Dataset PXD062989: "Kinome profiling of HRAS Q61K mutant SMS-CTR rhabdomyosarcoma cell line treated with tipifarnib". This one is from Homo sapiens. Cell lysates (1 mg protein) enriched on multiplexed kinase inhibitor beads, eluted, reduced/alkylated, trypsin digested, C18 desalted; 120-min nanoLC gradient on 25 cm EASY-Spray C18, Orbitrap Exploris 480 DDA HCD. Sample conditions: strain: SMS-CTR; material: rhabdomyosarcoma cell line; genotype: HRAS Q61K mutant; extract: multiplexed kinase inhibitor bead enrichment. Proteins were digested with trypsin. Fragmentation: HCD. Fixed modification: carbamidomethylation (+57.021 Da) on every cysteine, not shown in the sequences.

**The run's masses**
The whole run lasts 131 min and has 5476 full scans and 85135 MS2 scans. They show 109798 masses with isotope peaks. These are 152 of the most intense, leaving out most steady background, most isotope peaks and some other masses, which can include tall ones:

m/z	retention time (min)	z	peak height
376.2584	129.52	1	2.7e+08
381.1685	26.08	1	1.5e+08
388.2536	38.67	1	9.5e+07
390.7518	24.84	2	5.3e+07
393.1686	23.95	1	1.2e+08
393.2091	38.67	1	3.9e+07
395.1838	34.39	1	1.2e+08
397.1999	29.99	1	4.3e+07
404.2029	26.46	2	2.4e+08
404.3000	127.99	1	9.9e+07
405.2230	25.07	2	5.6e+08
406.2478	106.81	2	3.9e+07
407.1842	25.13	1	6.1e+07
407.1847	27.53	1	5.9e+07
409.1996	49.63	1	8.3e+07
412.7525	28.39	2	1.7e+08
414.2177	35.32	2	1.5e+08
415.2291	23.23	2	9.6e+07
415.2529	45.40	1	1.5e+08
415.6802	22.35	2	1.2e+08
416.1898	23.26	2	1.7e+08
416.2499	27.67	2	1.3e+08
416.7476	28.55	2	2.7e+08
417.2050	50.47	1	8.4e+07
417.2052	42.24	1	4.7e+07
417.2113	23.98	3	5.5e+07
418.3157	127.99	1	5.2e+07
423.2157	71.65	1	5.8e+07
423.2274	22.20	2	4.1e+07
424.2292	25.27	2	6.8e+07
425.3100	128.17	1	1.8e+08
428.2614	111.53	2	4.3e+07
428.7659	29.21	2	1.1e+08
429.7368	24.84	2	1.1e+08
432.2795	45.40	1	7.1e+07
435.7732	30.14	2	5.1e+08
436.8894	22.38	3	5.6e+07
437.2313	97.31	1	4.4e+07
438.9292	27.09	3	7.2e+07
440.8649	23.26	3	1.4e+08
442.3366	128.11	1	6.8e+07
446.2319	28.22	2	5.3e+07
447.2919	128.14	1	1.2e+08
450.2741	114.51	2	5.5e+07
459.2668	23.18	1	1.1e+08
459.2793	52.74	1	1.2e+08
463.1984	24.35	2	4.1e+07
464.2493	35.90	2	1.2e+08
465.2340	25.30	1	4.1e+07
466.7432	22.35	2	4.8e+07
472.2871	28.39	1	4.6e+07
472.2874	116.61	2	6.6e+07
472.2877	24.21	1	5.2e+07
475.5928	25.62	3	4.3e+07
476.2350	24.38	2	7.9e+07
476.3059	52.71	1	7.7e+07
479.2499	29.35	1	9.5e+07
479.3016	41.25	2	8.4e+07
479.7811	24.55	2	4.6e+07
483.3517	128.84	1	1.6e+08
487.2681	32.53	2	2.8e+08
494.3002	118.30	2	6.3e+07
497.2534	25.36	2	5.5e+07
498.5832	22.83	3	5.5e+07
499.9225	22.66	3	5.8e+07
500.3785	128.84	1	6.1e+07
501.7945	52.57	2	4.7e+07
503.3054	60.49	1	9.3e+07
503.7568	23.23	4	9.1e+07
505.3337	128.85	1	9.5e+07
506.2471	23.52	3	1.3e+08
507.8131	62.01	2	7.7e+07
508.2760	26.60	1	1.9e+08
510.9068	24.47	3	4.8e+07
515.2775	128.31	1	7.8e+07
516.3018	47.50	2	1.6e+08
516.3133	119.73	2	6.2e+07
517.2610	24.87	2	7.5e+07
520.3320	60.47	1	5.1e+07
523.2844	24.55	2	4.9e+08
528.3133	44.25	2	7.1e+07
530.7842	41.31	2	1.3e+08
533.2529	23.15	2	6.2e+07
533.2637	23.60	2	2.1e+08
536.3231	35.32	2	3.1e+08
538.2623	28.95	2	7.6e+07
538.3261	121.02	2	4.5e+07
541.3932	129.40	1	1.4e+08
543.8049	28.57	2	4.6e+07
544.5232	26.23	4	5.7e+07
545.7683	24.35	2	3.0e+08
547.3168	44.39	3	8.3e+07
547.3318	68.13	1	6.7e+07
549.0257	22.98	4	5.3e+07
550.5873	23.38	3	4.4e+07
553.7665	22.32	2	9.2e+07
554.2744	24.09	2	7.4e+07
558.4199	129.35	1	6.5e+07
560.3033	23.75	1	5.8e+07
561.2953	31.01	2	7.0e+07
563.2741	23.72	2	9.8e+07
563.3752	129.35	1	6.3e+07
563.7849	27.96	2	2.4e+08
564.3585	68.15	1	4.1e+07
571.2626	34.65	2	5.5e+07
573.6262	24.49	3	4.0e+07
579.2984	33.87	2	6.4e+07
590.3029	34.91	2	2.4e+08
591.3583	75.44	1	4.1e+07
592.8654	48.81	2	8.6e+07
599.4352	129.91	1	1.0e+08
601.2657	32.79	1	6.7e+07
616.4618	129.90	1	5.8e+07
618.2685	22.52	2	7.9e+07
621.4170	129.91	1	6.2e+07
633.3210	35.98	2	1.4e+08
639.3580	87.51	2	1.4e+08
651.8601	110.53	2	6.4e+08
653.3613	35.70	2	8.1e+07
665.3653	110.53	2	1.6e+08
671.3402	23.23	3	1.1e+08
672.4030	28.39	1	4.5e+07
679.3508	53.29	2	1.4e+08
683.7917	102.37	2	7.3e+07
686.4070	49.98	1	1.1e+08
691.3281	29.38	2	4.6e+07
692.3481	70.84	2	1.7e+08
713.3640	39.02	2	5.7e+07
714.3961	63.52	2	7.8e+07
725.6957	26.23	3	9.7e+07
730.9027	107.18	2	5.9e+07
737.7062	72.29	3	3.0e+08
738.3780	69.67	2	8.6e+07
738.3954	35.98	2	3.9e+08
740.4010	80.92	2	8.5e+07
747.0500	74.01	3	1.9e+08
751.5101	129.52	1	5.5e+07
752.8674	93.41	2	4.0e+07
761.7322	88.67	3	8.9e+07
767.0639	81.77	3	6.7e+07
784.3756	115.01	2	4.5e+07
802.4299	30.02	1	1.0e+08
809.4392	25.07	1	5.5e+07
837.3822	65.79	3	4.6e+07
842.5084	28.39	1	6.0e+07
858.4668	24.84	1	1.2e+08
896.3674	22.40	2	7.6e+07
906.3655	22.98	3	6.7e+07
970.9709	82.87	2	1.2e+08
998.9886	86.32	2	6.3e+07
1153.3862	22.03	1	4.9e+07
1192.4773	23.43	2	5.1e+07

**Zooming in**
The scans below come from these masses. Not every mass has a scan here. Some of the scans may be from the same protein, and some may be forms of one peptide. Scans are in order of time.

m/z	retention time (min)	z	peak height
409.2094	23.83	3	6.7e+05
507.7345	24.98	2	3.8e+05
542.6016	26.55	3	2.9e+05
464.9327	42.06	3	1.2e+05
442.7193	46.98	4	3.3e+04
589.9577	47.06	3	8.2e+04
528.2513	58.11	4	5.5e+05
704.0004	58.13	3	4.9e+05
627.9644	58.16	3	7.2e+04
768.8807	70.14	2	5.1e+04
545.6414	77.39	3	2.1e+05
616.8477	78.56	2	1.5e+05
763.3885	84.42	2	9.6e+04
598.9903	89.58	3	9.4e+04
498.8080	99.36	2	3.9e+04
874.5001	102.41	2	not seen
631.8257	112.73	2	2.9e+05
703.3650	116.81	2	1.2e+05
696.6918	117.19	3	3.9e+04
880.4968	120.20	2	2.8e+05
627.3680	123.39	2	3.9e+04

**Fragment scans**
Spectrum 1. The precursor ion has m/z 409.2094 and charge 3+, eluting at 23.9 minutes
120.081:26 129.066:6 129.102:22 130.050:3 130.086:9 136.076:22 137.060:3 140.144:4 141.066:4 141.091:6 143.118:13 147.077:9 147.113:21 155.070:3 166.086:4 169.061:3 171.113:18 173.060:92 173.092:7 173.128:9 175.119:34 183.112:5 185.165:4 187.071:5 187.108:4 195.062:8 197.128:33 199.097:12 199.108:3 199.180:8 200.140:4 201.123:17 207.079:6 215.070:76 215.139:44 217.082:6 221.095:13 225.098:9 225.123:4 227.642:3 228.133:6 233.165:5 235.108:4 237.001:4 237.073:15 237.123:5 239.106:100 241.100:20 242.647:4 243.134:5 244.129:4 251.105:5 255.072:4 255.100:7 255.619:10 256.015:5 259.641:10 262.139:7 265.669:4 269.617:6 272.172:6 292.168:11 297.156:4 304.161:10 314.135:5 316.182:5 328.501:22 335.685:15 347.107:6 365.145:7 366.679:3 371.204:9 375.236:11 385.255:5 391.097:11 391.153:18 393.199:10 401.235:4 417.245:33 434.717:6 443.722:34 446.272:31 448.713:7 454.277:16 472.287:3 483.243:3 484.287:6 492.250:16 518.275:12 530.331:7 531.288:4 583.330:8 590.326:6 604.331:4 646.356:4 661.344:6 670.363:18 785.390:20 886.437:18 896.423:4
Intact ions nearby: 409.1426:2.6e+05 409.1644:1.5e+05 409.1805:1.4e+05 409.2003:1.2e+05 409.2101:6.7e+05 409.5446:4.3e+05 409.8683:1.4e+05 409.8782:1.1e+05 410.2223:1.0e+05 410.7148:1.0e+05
Peaks accounted for: 175.119 (y1) | 375.236 (y3) | 446.272 (y4) | 583.330 (y5) | 292.168 (y5(2+)) | 670.363 (y6) | 335.685 (y6(2+)) | 785.390 (y7) | 393.199 (y7(2+)) | 886.437 (y8) | 443.722 (y8(2+)) | 492.250 (y9(2+)) | 328.501 (y9(3+)) | 243.134 (b2) | 434.717 (y8-H2O(2+)) | 483.243 (y9-H2O(2+)) | 225.123 (b2-H2O) | 215.139 (a2) | 314.135 (int PTD)
Rank 1: ELPTDSHASLR, probability 0.99
Source protein: Transportin-3 (TNPO3, Q9Y5L0)

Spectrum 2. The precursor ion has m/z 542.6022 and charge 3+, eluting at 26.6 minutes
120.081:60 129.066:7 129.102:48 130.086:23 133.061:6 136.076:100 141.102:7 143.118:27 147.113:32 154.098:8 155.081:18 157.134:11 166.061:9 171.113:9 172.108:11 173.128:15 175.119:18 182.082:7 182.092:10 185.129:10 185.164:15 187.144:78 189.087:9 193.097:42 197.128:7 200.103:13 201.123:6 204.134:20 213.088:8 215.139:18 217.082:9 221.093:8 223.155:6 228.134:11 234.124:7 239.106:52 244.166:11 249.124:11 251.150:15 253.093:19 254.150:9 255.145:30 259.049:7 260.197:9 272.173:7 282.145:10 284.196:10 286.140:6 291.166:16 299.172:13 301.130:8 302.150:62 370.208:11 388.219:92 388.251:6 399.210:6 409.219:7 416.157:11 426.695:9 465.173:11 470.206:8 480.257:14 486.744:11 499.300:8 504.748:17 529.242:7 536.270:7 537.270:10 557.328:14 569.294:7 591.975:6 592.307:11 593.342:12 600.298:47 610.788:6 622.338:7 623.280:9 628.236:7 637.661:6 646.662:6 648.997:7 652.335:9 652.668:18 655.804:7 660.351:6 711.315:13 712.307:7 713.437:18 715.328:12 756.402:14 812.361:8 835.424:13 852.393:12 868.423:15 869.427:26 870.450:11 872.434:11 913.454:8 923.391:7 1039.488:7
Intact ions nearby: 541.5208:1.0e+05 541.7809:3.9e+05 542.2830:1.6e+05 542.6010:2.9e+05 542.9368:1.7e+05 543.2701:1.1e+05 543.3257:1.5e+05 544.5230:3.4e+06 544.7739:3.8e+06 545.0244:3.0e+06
Peaks accounted for: 147.113 (y1) | 204.134 (y2) | 291.166 (y3) | 388.219 (y4) | 600.298 (y6) | 715.328 (y7) | 426.695 (y8(2+)) | 200.103 (b2) | 299.172 (b3) | 129.102 (y1-H2O) | 130.086 (y1-NH3) | 370.208 (y4-H2O) | 655.804 (y12-NH3(2+)) | 182.092 (b2-H2O) | 282.145 (b3-NH3) | 409.219 (b4-H2O) | 480.257 (b5-H2O) | 593.342 (b6-H2O) | 756.402 (b7-H2O) | 504.748 (b9-H2O(2+)) | 610.788 (b11-H2O(2+)) | 172.108 (a2) | 416.157 (int YHD) | 465.173 (int HDPD) | 529.242 (int LYHD) | 136.076 (Imm-Y)
Rank 1: QAVQALYHDPDPSGK, probability 0.99
Source protein: Transportin-3 (TNPO3, Q9Y5L0)

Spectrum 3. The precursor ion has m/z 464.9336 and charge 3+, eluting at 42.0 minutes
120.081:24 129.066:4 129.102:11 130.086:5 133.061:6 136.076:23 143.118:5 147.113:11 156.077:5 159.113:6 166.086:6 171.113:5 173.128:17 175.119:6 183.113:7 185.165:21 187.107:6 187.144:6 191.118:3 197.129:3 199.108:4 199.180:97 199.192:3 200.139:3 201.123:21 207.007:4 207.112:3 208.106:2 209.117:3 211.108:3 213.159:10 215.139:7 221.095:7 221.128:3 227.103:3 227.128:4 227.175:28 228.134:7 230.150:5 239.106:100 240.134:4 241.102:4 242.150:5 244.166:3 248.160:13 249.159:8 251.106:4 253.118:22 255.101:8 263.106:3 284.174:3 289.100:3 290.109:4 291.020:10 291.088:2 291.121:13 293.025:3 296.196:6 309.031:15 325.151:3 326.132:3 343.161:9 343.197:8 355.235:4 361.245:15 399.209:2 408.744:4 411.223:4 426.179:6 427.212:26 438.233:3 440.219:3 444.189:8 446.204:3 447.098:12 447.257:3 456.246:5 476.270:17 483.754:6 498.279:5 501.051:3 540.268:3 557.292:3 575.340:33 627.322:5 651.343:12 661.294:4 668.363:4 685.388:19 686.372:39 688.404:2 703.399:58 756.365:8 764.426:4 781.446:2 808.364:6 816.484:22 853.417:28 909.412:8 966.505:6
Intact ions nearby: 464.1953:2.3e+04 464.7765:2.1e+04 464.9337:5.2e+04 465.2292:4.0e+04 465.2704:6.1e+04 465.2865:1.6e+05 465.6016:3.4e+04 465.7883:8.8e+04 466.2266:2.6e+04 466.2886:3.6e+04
Peaks accounted for: 175.119 (y1) | 399.209 (y3) | 498.279 (y4) | 627.322 (y5) | 756.365 (y6) | 853.417 (y7) | 427.212 (y7(2+)) | 966.505 (y8) | 483.754 (y8(2+)) | 227.175 (b2) | 199.180 (a2)
Rank 1: ILTVLPEEVHSR, probability 0.95
Source protein: Transportin-3 (TNPO3, Q9Y5L0)

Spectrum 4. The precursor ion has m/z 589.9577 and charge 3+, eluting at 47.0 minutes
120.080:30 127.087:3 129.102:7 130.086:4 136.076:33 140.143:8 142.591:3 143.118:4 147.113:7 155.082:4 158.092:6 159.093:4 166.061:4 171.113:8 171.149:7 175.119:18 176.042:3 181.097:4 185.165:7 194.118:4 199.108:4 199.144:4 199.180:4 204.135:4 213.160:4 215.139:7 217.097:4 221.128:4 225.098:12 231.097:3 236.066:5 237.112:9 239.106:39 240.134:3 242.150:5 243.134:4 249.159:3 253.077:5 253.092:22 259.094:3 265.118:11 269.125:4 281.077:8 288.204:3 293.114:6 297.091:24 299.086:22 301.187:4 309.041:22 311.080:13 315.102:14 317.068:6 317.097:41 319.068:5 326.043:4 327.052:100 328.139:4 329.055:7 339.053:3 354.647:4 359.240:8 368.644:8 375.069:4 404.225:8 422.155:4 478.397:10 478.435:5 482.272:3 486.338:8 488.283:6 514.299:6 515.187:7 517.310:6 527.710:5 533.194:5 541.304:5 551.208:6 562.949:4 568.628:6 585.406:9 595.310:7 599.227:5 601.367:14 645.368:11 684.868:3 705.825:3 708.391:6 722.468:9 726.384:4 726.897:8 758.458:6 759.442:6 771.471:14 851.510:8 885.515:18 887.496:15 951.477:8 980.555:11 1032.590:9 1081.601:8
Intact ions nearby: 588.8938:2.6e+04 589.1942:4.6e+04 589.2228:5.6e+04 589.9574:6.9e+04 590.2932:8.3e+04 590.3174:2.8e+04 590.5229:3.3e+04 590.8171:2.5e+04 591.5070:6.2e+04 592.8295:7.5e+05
Peaks accounted for: 175.119 (y1) | 359.240 (y3) | 488.283 (y4) | 601.367 (y5) | 301.187 (y5(2+)) | 771.471 (y7) | 885.515 (y8) | 1032.590 (y9) | 684.868 (y12(2+)) | 253.092 (b2) | 599.227 (b5) | 368.644 (b6(2+)) | 527.710 (b9(2+)) | 158.092 (y1-NH3) | 225.098 (a2) | 568.628 (prec-CH4SO(3+)) | 120.080 (Imm-F)
Rank 1: DHM(ox)AQHFNGLLEIAR, probability 0.99
Source protein: Transportin-3 (TNPO3, Q9Y5L0)
Likely co-fragmented peptide: YEELQITAGR, charge 2, m/z 590.30; its peaks: 293.114 (b2) | 404.225 (y4) | 422.155 (b3) | 517.310 (y5) | 645.368 (y6) | 887.496 (y8)

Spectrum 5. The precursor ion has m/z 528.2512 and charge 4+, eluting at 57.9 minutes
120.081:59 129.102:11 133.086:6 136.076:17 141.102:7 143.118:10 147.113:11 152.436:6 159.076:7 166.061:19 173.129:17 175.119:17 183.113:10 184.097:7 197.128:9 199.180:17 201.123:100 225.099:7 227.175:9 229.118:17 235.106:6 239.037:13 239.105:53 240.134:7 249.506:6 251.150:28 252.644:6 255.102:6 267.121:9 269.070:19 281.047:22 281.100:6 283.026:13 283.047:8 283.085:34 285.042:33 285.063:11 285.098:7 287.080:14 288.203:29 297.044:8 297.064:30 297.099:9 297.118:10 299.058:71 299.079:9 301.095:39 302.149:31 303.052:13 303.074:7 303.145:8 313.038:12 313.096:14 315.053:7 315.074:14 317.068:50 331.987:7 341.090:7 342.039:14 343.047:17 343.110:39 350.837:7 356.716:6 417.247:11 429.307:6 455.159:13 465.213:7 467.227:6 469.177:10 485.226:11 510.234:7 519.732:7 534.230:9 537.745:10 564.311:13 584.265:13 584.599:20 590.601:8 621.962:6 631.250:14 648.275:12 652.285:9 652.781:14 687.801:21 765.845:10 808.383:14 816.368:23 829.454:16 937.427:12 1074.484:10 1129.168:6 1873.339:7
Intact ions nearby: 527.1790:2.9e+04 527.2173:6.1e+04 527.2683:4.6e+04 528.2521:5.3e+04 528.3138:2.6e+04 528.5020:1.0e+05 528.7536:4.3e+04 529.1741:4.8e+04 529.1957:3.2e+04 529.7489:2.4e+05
Peaks accounted for: 175.119 (y1) | 288.203 (y2) | 417.247 (y3) | 564.311 (y4) | 808.383 (y6) | 937.427 (y7) | 1074.484 (y8) | 537.745 (y8(2+)) | 652.285 (y10(2+)) | 687.801 (y11(2+)) | 765.845 (y13(2+)) | 816.368 (y14(2+)) | 229.118 (b2) | 240.134 (b4(2+)) | 201.123 (a2) | 120.081 (Imm-F)
Rank 1: DLIHTGVANDHEEDFELR, probability 0.99
Source protein: Transportin-3 (TNPO3, Q9Y5L0)

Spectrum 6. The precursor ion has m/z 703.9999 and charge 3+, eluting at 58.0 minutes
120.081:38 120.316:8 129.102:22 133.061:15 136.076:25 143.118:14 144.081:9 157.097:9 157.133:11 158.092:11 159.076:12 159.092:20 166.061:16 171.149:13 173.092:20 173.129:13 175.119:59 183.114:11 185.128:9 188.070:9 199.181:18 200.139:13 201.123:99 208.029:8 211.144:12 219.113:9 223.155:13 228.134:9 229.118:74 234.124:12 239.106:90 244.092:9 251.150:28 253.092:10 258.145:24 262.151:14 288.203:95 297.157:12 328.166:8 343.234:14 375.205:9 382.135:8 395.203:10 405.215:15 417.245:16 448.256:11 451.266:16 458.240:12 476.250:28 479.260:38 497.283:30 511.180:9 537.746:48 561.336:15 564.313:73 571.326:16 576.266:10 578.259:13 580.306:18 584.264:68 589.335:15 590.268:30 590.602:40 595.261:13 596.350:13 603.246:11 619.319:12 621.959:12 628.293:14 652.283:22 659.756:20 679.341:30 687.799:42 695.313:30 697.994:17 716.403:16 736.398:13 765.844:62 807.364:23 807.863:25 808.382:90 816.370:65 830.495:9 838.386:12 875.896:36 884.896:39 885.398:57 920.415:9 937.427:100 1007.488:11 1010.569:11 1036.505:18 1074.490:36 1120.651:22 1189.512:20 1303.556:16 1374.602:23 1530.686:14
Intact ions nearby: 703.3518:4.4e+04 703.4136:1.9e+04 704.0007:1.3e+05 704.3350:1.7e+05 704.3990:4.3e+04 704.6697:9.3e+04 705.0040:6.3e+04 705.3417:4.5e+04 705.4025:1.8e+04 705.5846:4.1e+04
The same neutral mass as scan 5, in a different charge state and at about the same time. Recurring here: that scan's y6, y7, y8, y8(2+), y10(2+), y11(2+), y13(2+) and y14(2+).
Peaks accounted for: 175.119 (y1) | 288.203 (y2) | 417.245 (y3) | 564.313 (y4) | 679.341 (y5) | 808.382 (y6) | 937.427 (y7) | 1074.490 (y8) | 537.746 (y8(2+)) | 1189.512 (y9) | 595.261 (y9(2+)) | 1303.556 (y10) | 652.283 (y10(2+)) | 1374.602 (y11) | 687.799 (y11(2+)) | 1530.686 (y13) | 765.844 (y13(2+)) | 816.370 (y14(2+)) | 884.896 (y15(2+)) | 590.268 (y15(3+)) | 229.118 (b2) | 479.260 (b4) | 580.306 (b5) | 736.398 (b7) | 1036.505 (b10) | 158.092 (y1-NH3) | 807.364 (y14-H2O(2+)) | 875.896 (y15-H2O(2+)) | 619.319 (b6-H2O) | 201.123 (a2) | 451.266 (a4) | 697.994 (prec-H2O(3+)) | 129.102 (int GV-CO) | 157.097 (int GV) | 159.076 (int TG) | 223.155 (int IH-CO) | 228.134 (int GVA) | 251.150 (int IH) | 253.092 (int DH) | 258.145 (int TGV) | 382.135 (int DHE) | 395.203 (int HTGV) | 511.180 (int DHEE) | 120.081 (Imm-F) | 590.602 (y15(3+) 13C) | 807.863 (y14-H2O(2+) 13C) | 885.398 (y15(2+) 13C)
Rank 1: DLIHTGVANDHEEDFELR, probability 0.99
Source protein: Transportin-3 (TNPO3, Q9Y5L0)

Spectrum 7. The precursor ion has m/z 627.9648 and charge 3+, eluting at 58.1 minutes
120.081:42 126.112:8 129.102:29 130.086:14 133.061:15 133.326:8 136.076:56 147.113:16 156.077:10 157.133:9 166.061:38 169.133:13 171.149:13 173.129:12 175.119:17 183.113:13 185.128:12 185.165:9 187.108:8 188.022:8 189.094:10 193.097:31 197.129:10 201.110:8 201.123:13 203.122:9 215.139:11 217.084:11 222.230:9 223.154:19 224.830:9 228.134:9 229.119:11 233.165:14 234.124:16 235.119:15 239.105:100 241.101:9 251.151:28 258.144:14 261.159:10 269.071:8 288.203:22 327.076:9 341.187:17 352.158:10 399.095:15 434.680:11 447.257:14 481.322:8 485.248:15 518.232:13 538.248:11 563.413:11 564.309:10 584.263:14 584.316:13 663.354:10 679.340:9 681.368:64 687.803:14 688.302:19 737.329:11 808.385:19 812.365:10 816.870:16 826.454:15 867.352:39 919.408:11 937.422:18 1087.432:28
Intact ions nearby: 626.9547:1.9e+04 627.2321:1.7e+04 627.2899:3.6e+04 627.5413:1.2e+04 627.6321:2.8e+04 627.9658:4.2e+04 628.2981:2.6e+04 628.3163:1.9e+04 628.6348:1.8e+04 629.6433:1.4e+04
Compared with scan 5, the neutral mass is about 228.10 Da lighter. The peaks in common include that scan's y1, y2, y4, y7 and y11(2+).
Peaks accounted for: 175.119 (y1) | 288.203 (y2) | 564.309 (y4) | 679.340 (y5) | 937.422 (y7) | 687.803 (y11(2+)) | 737.329 (y12(2+)) | 251.151 (b2) | 808.385 (b8) | 919.408 (y7-H2O) | 223.154 (a2) | 120.081 (Imm-F) | 688.302 (y11(2+) 13C)
Rank 1: IHTGVANDHEEDFELR, probability 0.99
Source protein: Transportin-3 (TNPO3, Q9Y5L0)

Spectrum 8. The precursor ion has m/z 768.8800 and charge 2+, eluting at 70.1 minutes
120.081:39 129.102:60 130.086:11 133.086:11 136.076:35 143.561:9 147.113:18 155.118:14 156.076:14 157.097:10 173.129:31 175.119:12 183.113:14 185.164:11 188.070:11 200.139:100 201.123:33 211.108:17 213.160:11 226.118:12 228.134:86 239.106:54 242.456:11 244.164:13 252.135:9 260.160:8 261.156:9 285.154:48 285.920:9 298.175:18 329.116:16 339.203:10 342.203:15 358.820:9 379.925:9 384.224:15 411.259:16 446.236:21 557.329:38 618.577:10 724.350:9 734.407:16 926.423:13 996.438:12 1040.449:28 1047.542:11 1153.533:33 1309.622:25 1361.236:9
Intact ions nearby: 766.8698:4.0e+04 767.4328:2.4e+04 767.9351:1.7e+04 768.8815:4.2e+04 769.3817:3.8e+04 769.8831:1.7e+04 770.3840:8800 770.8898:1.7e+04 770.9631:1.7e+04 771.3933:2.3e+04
Peaks accounted for: 147.113 (y1) | 261.156 (y2) | 446.236 (y4) | 724.350 (y6) | 1040.449 (y9) | 1153.533 (y10) | 1309.622 (y12) | 228.134 (b2) | 285.154 (b3) | 384.224 (b4) | 129.102 (y1-H2O) | 130.086 (y1-NH3) | 211.108 (b2-NH3) | 200.139 (a2) | 157.097 (int GV) | 185.164 (int VL-CO) | 213.160 (int VL) | 120.081 (Imm-F)
Rank 1: NLGVLDSNFMANNK, probability 0.99
Source protein: Transportin-3 (TNPO3, Q9Y5L0)

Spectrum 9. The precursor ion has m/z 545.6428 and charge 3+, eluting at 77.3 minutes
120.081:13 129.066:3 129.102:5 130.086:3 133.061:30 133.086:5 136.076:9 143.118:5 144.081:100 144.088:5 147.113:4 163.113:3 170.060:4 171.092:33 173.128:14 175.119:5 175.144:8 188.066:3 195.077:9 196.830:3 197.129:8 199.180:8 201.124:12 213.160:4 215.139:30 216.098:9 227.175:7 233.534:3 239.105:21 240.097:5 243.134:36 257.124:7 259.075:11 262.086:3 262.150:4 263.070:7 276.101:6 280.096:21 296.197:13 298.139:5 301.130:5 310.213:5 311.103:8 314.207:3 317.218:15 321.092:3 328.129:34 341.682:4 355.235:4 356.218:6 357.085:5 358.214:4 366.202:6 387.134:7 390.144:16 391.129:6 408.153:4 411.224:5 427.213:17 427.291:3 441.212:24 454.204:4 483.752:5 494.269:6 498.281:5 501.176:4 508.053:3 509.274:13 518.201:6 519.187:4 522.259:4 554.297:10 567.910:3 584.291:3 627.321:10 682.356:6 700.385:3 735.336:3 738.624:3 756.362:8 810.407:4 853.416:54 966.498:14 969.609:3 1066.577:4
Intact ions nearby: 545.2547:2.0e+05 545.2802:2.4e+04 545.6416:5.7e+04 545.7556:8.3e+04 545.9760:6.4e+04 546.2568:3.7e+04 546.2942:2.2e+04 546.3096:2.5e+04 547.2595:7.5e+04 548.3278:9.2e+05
Against scan 3, this peptide measures about 242.13 Da heavier. Recurring here: that scan's y1, y4, y5, y6, y7, y7(2+), y8 and y8(2+).
Peaks accounted for: 175.119 (y1) | 262.150 (y2) | 498.281 (y4) | 627.321 (y5) | 756.362 (y6) | 853.416 (y7) | 427.213 (y7(2+)) | 966.498 (y8) | 483.752 (y8(2+)) | 243.134 (b2) | 356.218 (b3) | 215.139 (a2) | 296.197 (int LTV-H2O) | 310.213 (int VLP) | 314.207 (int LTV) | 427.291 (int ILTV)
Rank 1: LEILTVLPEEVHSR, probability 0.99
Source protein: Transportin-3 (TNPO3, Q9Y5L0)

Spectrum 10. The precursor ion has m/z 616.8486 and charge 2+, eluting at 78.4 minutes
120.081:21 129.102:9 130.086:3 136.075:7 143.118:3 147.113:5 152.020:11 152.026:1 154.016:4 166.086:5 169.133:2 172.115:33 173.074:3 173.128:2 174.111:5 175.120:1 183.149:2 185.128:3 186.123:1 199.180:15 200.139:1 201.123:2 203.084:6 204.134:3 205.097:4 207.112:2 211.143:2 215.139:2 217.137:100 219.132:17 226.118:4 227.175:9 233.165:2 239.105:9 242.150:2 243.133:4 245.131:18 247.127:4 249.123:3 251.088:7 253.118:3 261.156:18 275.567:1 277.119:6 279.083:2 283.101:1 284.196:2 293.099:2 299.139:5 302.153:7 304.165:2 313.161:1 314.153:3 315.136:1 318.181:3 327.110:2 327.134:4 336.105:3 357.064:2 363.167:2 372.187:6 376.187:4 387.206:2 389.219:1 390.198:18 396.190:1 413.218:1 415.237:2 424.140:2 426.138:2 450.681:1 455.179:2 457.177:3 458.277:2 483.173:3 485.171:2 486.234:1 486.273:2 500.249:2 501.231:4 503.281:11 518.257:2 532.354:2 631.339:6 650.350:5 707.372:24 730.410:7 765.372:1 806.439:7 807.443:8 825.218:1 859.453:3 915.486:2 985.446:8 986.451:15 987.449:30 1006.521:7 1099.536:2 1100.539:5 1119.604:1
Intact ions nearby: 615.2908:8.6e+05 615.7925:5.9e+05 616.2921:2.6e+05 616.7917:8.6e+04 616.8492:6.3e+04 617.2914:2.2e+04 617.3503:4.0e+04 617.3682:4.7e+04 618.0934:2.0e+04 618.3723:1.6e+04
Peaks accounted for: 147.113 (y1) | 390.198 (y3) | 518.257 (y4) | 631.339 (y5) | 730.410 (y6) | 859.453 (y7) | 1006.521 (y8) | 1119.604 (y9) | 227.175 (b2) | 503.281 (b4) | 129.102 (y1-H2O) | 130.086 (y1-NH3) | 372.187 (y3-H2O) | 500.249 (y4-H2O) | 501.231 (y4-NH3) | 199.180 (a2) | 120.081 (Imm-F)
Rank 1: LLFEVLQQDK, probability 0.99
Source protein: Transportin-3 (TNPO3, Q9Y5L0)

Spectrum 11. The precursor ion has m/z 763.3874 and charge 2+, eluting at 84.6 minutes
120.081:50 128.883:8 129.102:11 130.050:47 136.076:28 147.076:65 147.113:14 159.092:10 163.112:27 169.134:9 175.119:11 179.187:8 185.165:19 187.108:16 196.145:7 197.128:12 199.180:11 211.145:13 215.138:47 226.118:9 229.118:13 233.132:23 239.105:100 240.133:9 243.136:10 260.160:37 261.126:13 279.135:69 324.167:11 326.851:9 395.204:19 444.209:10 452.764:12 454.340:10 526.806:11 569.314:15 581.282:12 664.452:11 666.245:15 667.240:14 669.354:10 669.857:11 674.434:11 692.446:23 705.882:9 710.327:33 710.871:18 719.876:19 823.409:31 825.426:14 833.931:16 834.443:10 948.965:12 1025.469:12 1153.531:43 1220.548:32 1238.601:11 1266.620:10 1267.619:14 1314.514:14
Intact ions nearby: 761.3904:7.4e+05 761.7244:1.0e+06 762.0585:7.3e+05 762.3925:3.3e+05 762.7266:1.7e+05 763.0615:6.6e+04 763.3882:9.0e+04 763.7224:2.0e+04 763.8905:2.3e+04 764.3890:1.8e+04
Peaks accounted for: 147.076 (y1) | 260.160 (y2) | 719.876 (y12(2+)) | 187.108 (b2) | 324.167 (b3) | 395.204 (b4) | 581.282 (b5) | 710.327 (b6) | 823.409 (b7) | 1025.469 (b9) | 1153.531 (b10) | 1266.620 (b11) | 130.050 (y1-NH3) | 243.136 (y2-NH3) | 710.871 (y12-H2O(2+)) | 444.209 (int ISDQ) | 159.092 (Imm-W) | 1267.619 (b11 13C)
Rank 1: SVHAWEISDQLLQ, probability 0.99
Source protein: Transportin-3 (TNPO3, Q9Y5L0)

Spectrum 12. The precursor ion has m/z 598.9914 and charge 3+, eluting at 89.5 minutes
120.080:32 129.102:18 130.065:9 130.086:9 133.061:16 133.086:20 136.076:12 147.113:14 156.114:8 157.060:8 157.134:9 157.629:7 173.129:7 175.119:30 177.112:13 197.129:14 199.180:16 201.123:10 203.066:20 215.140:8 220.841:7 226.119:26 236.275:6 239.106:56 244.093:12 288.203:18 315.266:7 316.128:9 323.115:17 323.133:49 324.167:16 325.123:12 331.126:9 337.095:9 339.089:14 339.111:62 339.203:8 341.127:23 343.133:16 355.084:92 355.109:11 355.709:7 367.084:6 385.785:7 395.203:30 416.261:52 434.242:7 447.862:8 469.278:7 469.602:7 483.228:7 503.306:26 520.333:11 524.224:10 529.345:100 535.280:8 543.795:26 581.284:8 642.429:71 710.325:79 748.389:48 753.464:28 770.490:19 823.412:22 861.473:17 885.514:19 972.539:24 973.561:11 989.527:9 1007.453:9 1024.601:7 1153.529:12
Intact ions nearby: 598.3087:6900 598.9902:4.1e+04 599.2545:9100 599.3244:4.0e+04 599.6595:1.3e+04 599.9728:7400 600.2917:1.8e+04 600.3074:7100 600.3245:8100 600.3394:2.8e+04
Relative to scan 11, this peptide measures about 269.19 Da heavier. Shared peaks include scan 11's b3, b4, b5, b6, b7 and b10. Shifted by that mass: scan 11's y1 to 416.261 (y3 here), y2 to 529.345 (y4 here).
Peaks accounted for: 175.119 (y1) | 288.203 (y2) | 416.261 (y3) | 529.345 (y4) | 642.429 (y5) | 770.490 (y6) | 885.514 (y7) | 972.539 (y8) | 324.167 (b3) | 395.203 (b4) | 581.284 (b5) | 710.325 (b6) | 823.412 (b7) | 1153.529 (b10) | 753.464 (y6-NH3) | 1007.453 (b9-H2O) | 331.126 (int SDQ) | 524.224 (int HAWE)
Rank 1: SVHAWEISDQLLQIR, probability 0.90
Source protein: Transportin-3 (TNPO3, Q9Y5L0)

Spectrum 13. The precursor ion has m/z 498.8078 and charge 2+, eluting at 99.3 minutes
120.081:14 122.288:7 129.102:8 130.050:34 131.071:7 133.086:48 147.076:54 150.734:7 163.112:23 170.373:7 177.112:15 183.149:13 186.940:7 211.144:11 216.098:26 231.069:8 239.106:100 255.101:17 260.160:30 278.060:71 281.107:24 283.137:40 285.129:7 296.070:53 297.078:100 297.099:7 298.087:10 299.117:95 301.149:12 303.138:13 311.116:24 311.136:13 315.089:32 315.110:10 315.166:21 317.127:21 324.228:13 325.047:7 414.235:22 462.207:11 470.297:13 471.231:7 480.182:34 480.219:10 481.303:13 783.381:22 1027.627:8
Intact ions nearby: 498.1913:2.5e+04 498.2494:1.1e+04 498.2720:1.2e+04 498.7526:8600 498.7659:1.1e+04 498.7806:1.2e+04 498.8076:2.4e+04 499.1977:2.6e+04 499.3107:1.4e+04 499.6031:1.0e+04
Peaks accounted for: 147.076 (y1) | 260.160 (y2) | 470.297 (y4) | 216.098 (b2) | 315.166 (b3) | 414.235 (b4) | 130.050 (y1-NH3)
Rank 1: SQVVIPILQ, probability 0.99
Source protein: Transportin-3 (TNPO3, Q9Y5L0)

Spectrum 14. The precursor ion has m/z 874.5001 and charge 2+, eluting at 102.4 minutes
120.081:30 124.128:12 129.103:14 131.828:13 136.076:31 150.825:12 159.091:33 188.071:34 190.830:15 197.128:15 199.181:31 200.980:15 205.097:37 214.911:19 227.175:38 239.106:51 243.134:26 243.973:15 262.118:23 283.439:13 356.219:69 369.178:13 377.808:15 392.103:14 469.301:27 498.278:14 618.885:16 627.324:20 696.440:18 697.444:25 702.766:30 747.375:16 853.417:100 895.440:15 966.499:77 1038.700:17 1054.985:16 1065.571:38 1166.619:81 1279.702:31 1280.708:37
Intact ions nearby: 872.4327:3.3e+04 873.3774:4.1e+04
Relative to scan 9, this peptide measures about 113.08 Da heavier. Shared peaks include scan 9's y4, y5, y7 and y8. Moved by the same mass: scan 9's b2 to 356.219 (b3 here), b3 to 469.301 (b4 here).
Peaks accounted for: 498.278 (y4) | 627.324 (y5) | 853.417 (y7) | 966.499 (y8) | 1065.571 (y9) | 1166.619 (y10) | 1279.702 (y11) | 227.175 (b2) | 356.219 (b3) | 469.301 (b4) | 199.181 (a2) | 243.134 (int LE) | 1280.708 (y11 13C)
Rank 1: LLEILTVLPEEVHSR, probability 0.99
Source protein: Transportin-3 (TNPO3, Q9Y5L0)

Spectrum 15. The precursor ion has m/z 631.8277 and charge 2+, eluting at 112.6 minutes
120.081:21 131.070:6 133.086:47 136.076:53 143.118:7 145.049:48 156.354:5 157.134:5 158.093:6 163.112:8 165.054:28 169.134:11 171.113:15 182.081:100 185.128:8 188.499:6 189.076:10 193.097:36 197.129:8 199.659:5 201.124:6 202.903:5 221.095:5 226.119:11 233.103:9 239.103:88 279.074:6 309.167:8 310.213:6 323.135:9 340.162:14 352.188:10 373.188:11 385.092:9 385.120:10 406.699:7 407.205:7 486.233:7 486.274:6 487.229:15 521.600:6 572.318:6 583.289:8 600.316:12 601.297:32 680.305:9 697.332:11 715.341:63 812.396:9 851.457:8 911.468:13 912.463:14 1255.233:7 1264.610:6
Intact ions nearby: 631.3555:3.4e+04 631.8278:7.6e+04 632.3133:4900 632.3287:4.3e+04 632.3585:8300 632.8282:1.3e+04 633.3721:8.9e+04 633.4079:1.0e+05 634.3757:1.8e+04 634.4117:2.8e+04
Peaks accounted for: 182.081 (y1) | 239.103 (y2) | 352.188 (y3) | 340.162 (b3) | 487.229 (b4) | 600.316 (b5) | 715.341 (b6) | 812.396 (b7) | 911.468 (b8) | 221.095 (y2-H2O) | 323.135 (b3-NH3) | 583.289 (b5-NH3) | 697.332 (b6-H2O) | 572.318 (a5) | 143.118 (int LG-CO) | 169.134 (int PV-CO) | 171.113 (int LG) | 197.129 (int PV) | 226.119 (int PQ) | 310.213 (int PVL) | 373.188 (int PQF) | 486.274 (int PQFL) | 601.297 (int PQFLD) | 120.081 (Imm-F) | 136.076 (Imm-Y) | 912.463 (b8 13C)
Rank 1: NPQFLDPVLGY, probability 0.99
Source protein: Transportin-3 (TNPO3, Q9Y5L0)

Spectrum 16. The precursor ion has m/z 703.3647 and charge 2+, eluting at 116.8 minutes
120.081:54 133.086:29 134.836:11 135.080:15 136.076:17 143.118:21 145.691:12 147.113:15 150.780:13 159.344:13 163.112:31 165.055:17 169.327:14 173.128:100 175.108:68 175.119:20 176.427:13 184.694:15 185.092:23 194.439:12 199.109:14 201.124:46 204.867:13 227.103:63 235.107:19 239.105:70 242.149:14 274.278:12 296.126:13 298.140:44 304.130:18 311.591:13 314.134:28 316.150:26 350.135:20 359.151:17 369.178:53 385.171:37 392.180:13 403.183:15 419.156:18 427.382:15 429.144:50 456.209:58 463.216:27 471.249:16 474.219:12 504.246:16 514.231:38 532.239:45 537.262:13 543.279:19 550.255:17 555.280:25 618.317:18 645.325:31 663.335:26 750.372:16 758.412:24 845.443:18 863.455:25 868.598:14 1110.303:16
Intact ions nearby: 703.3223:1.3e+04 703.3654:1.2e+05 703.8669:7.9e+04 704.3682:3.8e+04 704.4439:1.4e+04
Peaks accounted for: 175.108 (y2) | 543.279 (y6) | 201.124 (b2) | 316.150 (b3) | 403.183 (b4) | 550.255 (b5) | 663.335 (b6) | 863.455 (b8) | 298.140 (b3-H2O) | 385.171 (b4-H2O) | 532.239 (b5-H2O) | 645.325 (b6-H2O) | 758.412 (b7-H2O) | 845.443 (b8-H2O) | 173.128 (a2) | 242.149 (int AAV) | 296.126 (int SPE-H2O) | 314.134 (int SPE) | 350.135 (int DSF) | 369.178 (int PEAA) | 463.216 (int LDSF) | 120.081 (Imm-F)
Rank 1: SLDSFLLSPEAAVG, probability 0.99
Source protein: Transportin-3 (TNPO3, Q9Y5L0)

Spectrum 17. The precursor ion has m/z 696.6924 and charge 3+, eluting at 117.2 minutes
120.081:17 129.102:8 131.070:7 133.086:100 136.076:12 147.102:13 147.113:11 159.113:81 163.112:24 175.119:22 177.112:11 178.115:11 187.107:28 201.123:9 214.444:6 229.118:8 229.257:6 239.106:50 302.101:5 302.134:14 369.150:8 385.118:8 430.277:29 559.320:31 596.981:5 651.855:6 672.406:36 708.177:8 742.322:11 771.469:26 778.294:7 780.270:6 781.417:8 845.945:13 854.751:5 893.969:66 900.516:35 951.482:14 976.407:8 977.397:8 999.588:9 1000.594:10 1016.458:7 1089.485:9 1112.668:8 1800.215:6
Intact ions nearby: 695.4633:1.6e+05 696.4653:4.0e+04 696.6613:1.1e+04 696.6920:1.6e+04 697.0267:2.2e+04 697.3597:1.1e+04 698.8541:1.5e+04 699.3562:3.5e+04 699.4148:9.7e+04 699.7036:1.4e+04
Peaks accounted for: 175.119 (y1) | 430.277 (y4) | 559.320 (y5) | 672.406 (y6) | 771.469 (y7) | 900.516 (y8) | 999.588 (y9) | 1112.668 (y10) | 893.969 (y16(2+)) | 951.482 (y17(2+)) | 187.107 (b2) | 302.134 (b3) | 778.294 (b7) | 976.407 (b9) | 1089.485 (b10) | 159.113 (a2) | 201.123 (int VE-CO) | 229.118 (int VE) | 1000.594 (y9 13C)
Rank 1: SVDPENNPTLVEVLEGVVR plus a sodium ion in place of a proton (+21.982 Da), site not determined, probability 0.90
Source protein: Transportin-3 (TNPO3, Q9Y5L0)

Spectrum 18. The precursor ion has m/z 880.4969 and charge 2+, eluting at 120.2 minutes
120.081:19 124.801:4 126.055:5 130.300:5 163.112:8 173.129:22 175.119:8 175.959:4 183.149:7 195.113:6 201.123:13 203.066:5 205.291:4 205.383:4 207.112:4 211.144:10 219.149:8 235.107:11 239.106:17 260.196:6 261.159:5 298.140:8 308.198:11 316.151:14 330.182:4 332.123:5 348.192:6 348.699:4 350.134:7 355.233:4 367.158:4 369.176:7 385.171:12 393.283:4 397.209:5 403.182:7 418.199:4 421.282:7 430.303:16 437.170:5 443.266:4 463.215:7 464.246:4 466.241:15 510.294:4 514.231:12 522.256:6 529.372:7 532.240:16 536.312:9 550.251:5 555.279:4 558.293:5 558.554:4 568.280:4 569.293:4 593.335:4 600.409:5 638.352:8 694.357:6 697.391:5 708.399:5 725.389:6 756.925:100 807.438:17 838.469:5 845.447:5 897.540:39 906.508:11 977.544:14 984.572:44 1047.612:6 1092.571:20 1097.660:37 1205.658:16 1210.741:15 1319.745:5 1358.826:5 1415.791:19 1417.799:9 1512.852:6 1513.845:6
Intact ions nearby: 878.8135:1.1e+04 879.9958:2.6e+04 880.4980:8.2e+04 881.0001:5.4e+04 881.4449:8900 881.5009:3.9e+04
Against scan 16, this peptide measures about 354.26 Da heavier. Recurring here: scan 16's b2, b3, b4 and b5. Shifted by that mass: scan 16's y2 to 529.372 (y5 here), y6 to 897.540 (y9 here).
Peaks accounted for: 260.196 (y2) | 430.303 (y4) | 529.372 (y5) | 600.409 (y6) | 897.540 (y9) | 984.572 (y10) | 1097.660 (y11) | 1210.741 (y12) | 201.123 (b2) | 316.151 (b3) | 403.182 (b4) | 550.251 (b5) | 298.140 (b3-H2O) | 385.171 (b4-H2O) | 532.240 (b5-H2O) | 845.447 (b8-H2O) | 173.129 (a2) | 522.256 (a5) | 330.182 (int SFL-H2O) | 332.123 (int DSF-H2O) | 348.192 (int SFL) | 350.134 (int DSF) | 369.176 (int PEAA) | 120.081 (Imm-F)
Rank 1: SLDSFLLSPEAAVGLLK, probability 0.99
Source protein: Transportin-3 (TNPO3, Q9Y5L0)

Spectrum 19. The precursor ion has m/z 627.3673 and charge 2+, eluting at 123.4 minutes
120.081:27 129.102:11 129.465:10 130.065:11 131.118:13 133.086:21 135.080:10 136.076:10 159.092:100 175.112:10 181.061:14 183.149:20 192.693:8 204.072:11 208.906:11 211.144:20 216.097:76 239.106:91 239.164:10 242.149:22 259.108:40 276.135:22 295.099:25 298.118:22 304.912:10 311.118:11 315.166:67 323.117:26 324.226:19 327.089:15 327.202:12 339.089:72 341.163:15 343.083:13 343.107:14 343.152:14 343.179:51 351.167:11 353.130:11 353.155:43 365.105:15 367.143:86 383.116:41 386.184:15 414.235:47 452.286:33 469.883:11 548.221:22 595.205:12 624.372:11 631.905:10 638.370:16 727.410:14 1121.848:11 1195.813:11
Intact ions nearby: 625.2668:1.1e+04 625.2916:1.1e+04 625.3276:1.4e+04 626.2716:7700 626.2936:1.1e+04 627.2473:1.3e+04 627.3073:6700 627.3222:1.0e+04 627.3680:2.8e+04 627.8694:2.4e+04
Against scan 13, the neutral mass is about 257.12 Da heavier. Shared peaks include scan 13's b2, b3 and b4. Moved by the same mass: that scan's y4 to 727.410 (y6 here).
Peaks accounted for: 276.135 (y2) | 727.410 (y6) | 216.097 (b2) | 315.166 (b3) | 414.235 (b4) | 624.372 (b6) | 386.184 (y3-H2O) | 324.226 (int IPI) | 327.202 (int QVV) | 452.286 (int PILQ) | 638.370 (int PILQW) | 159.092 (Imm-W)
Rank 1: SQVVIPILQWA, probability 0.99
Source protein: Transportin-3 (TNPO3, Q9Y5L0)

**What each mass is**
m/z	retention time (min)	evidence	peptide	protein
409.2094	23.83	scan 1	ELPTDSHASLR	TNPO3
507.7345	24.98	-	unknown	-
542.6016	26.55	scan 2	QAVQALYHDPDPSGK	TNPO3
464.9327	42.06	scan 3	ILTVLPEEVHSR	TNPO3
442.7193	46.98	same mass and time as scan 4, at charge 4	DHM(ox)AQHFNGLLEIAR	TNPO3
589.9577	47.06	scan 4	DHM(ox)AQHFNGLLEIAR	TNPO3
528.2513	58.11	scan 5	DLIHTGVANDHEEDFELR	TNPO3
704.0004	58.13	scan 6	DLIHTGVANDHEEDFELR	TNPO3
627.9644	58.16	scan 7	IHTGVANDHEEDFELR	TNPO3
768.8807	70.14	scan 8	NLGVLDSNFMANNK	TNPO3
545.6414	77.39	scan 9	LEILTVLPEEVHSR	TNPO3
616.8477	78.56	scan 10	LLFEVLQQDK	TNPO3
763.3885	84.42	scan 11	SVHAWEISDQLLQ	TNPO3
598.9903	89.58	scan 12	SVHAWEISDQLLQIR	TNPO3
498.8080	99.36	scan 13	SQVVIPILQ	TNPO3
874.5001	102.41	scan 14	LLEILTVLPEEVHSR	TNPO3
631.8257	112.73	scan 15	NPQFLDPVLGY	TNPO3
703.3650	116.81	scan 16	SLDSFLLSPEAAVG	TNPO3
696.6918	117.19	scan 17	SVDPENNPTLVEVLEGVVR with a sodium ion in place of a proton (+21.982 Da) (unlocalised)	TNPO3
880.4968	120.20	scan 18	SLDSFLLSPEAAVGLLK	TNPO3
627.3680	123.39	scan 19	SQVVIPILQWA	TNPO3

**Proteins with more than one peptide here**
- Scans 1, 2, 3, 4, 5, 6, 7, 8, 9, 10, 11, 12, 13, 14, 15, 16, 17, 18 and 19: 18 peptides of Transportin-3 (TNPO3, Q9Y5L0). These scans cover residues 13-27, 40-54, 77-87, 143-157, 210-223, 227-236, 450-468, 495-505, 532-563, 770-780 and 801-818 of its 923 residues.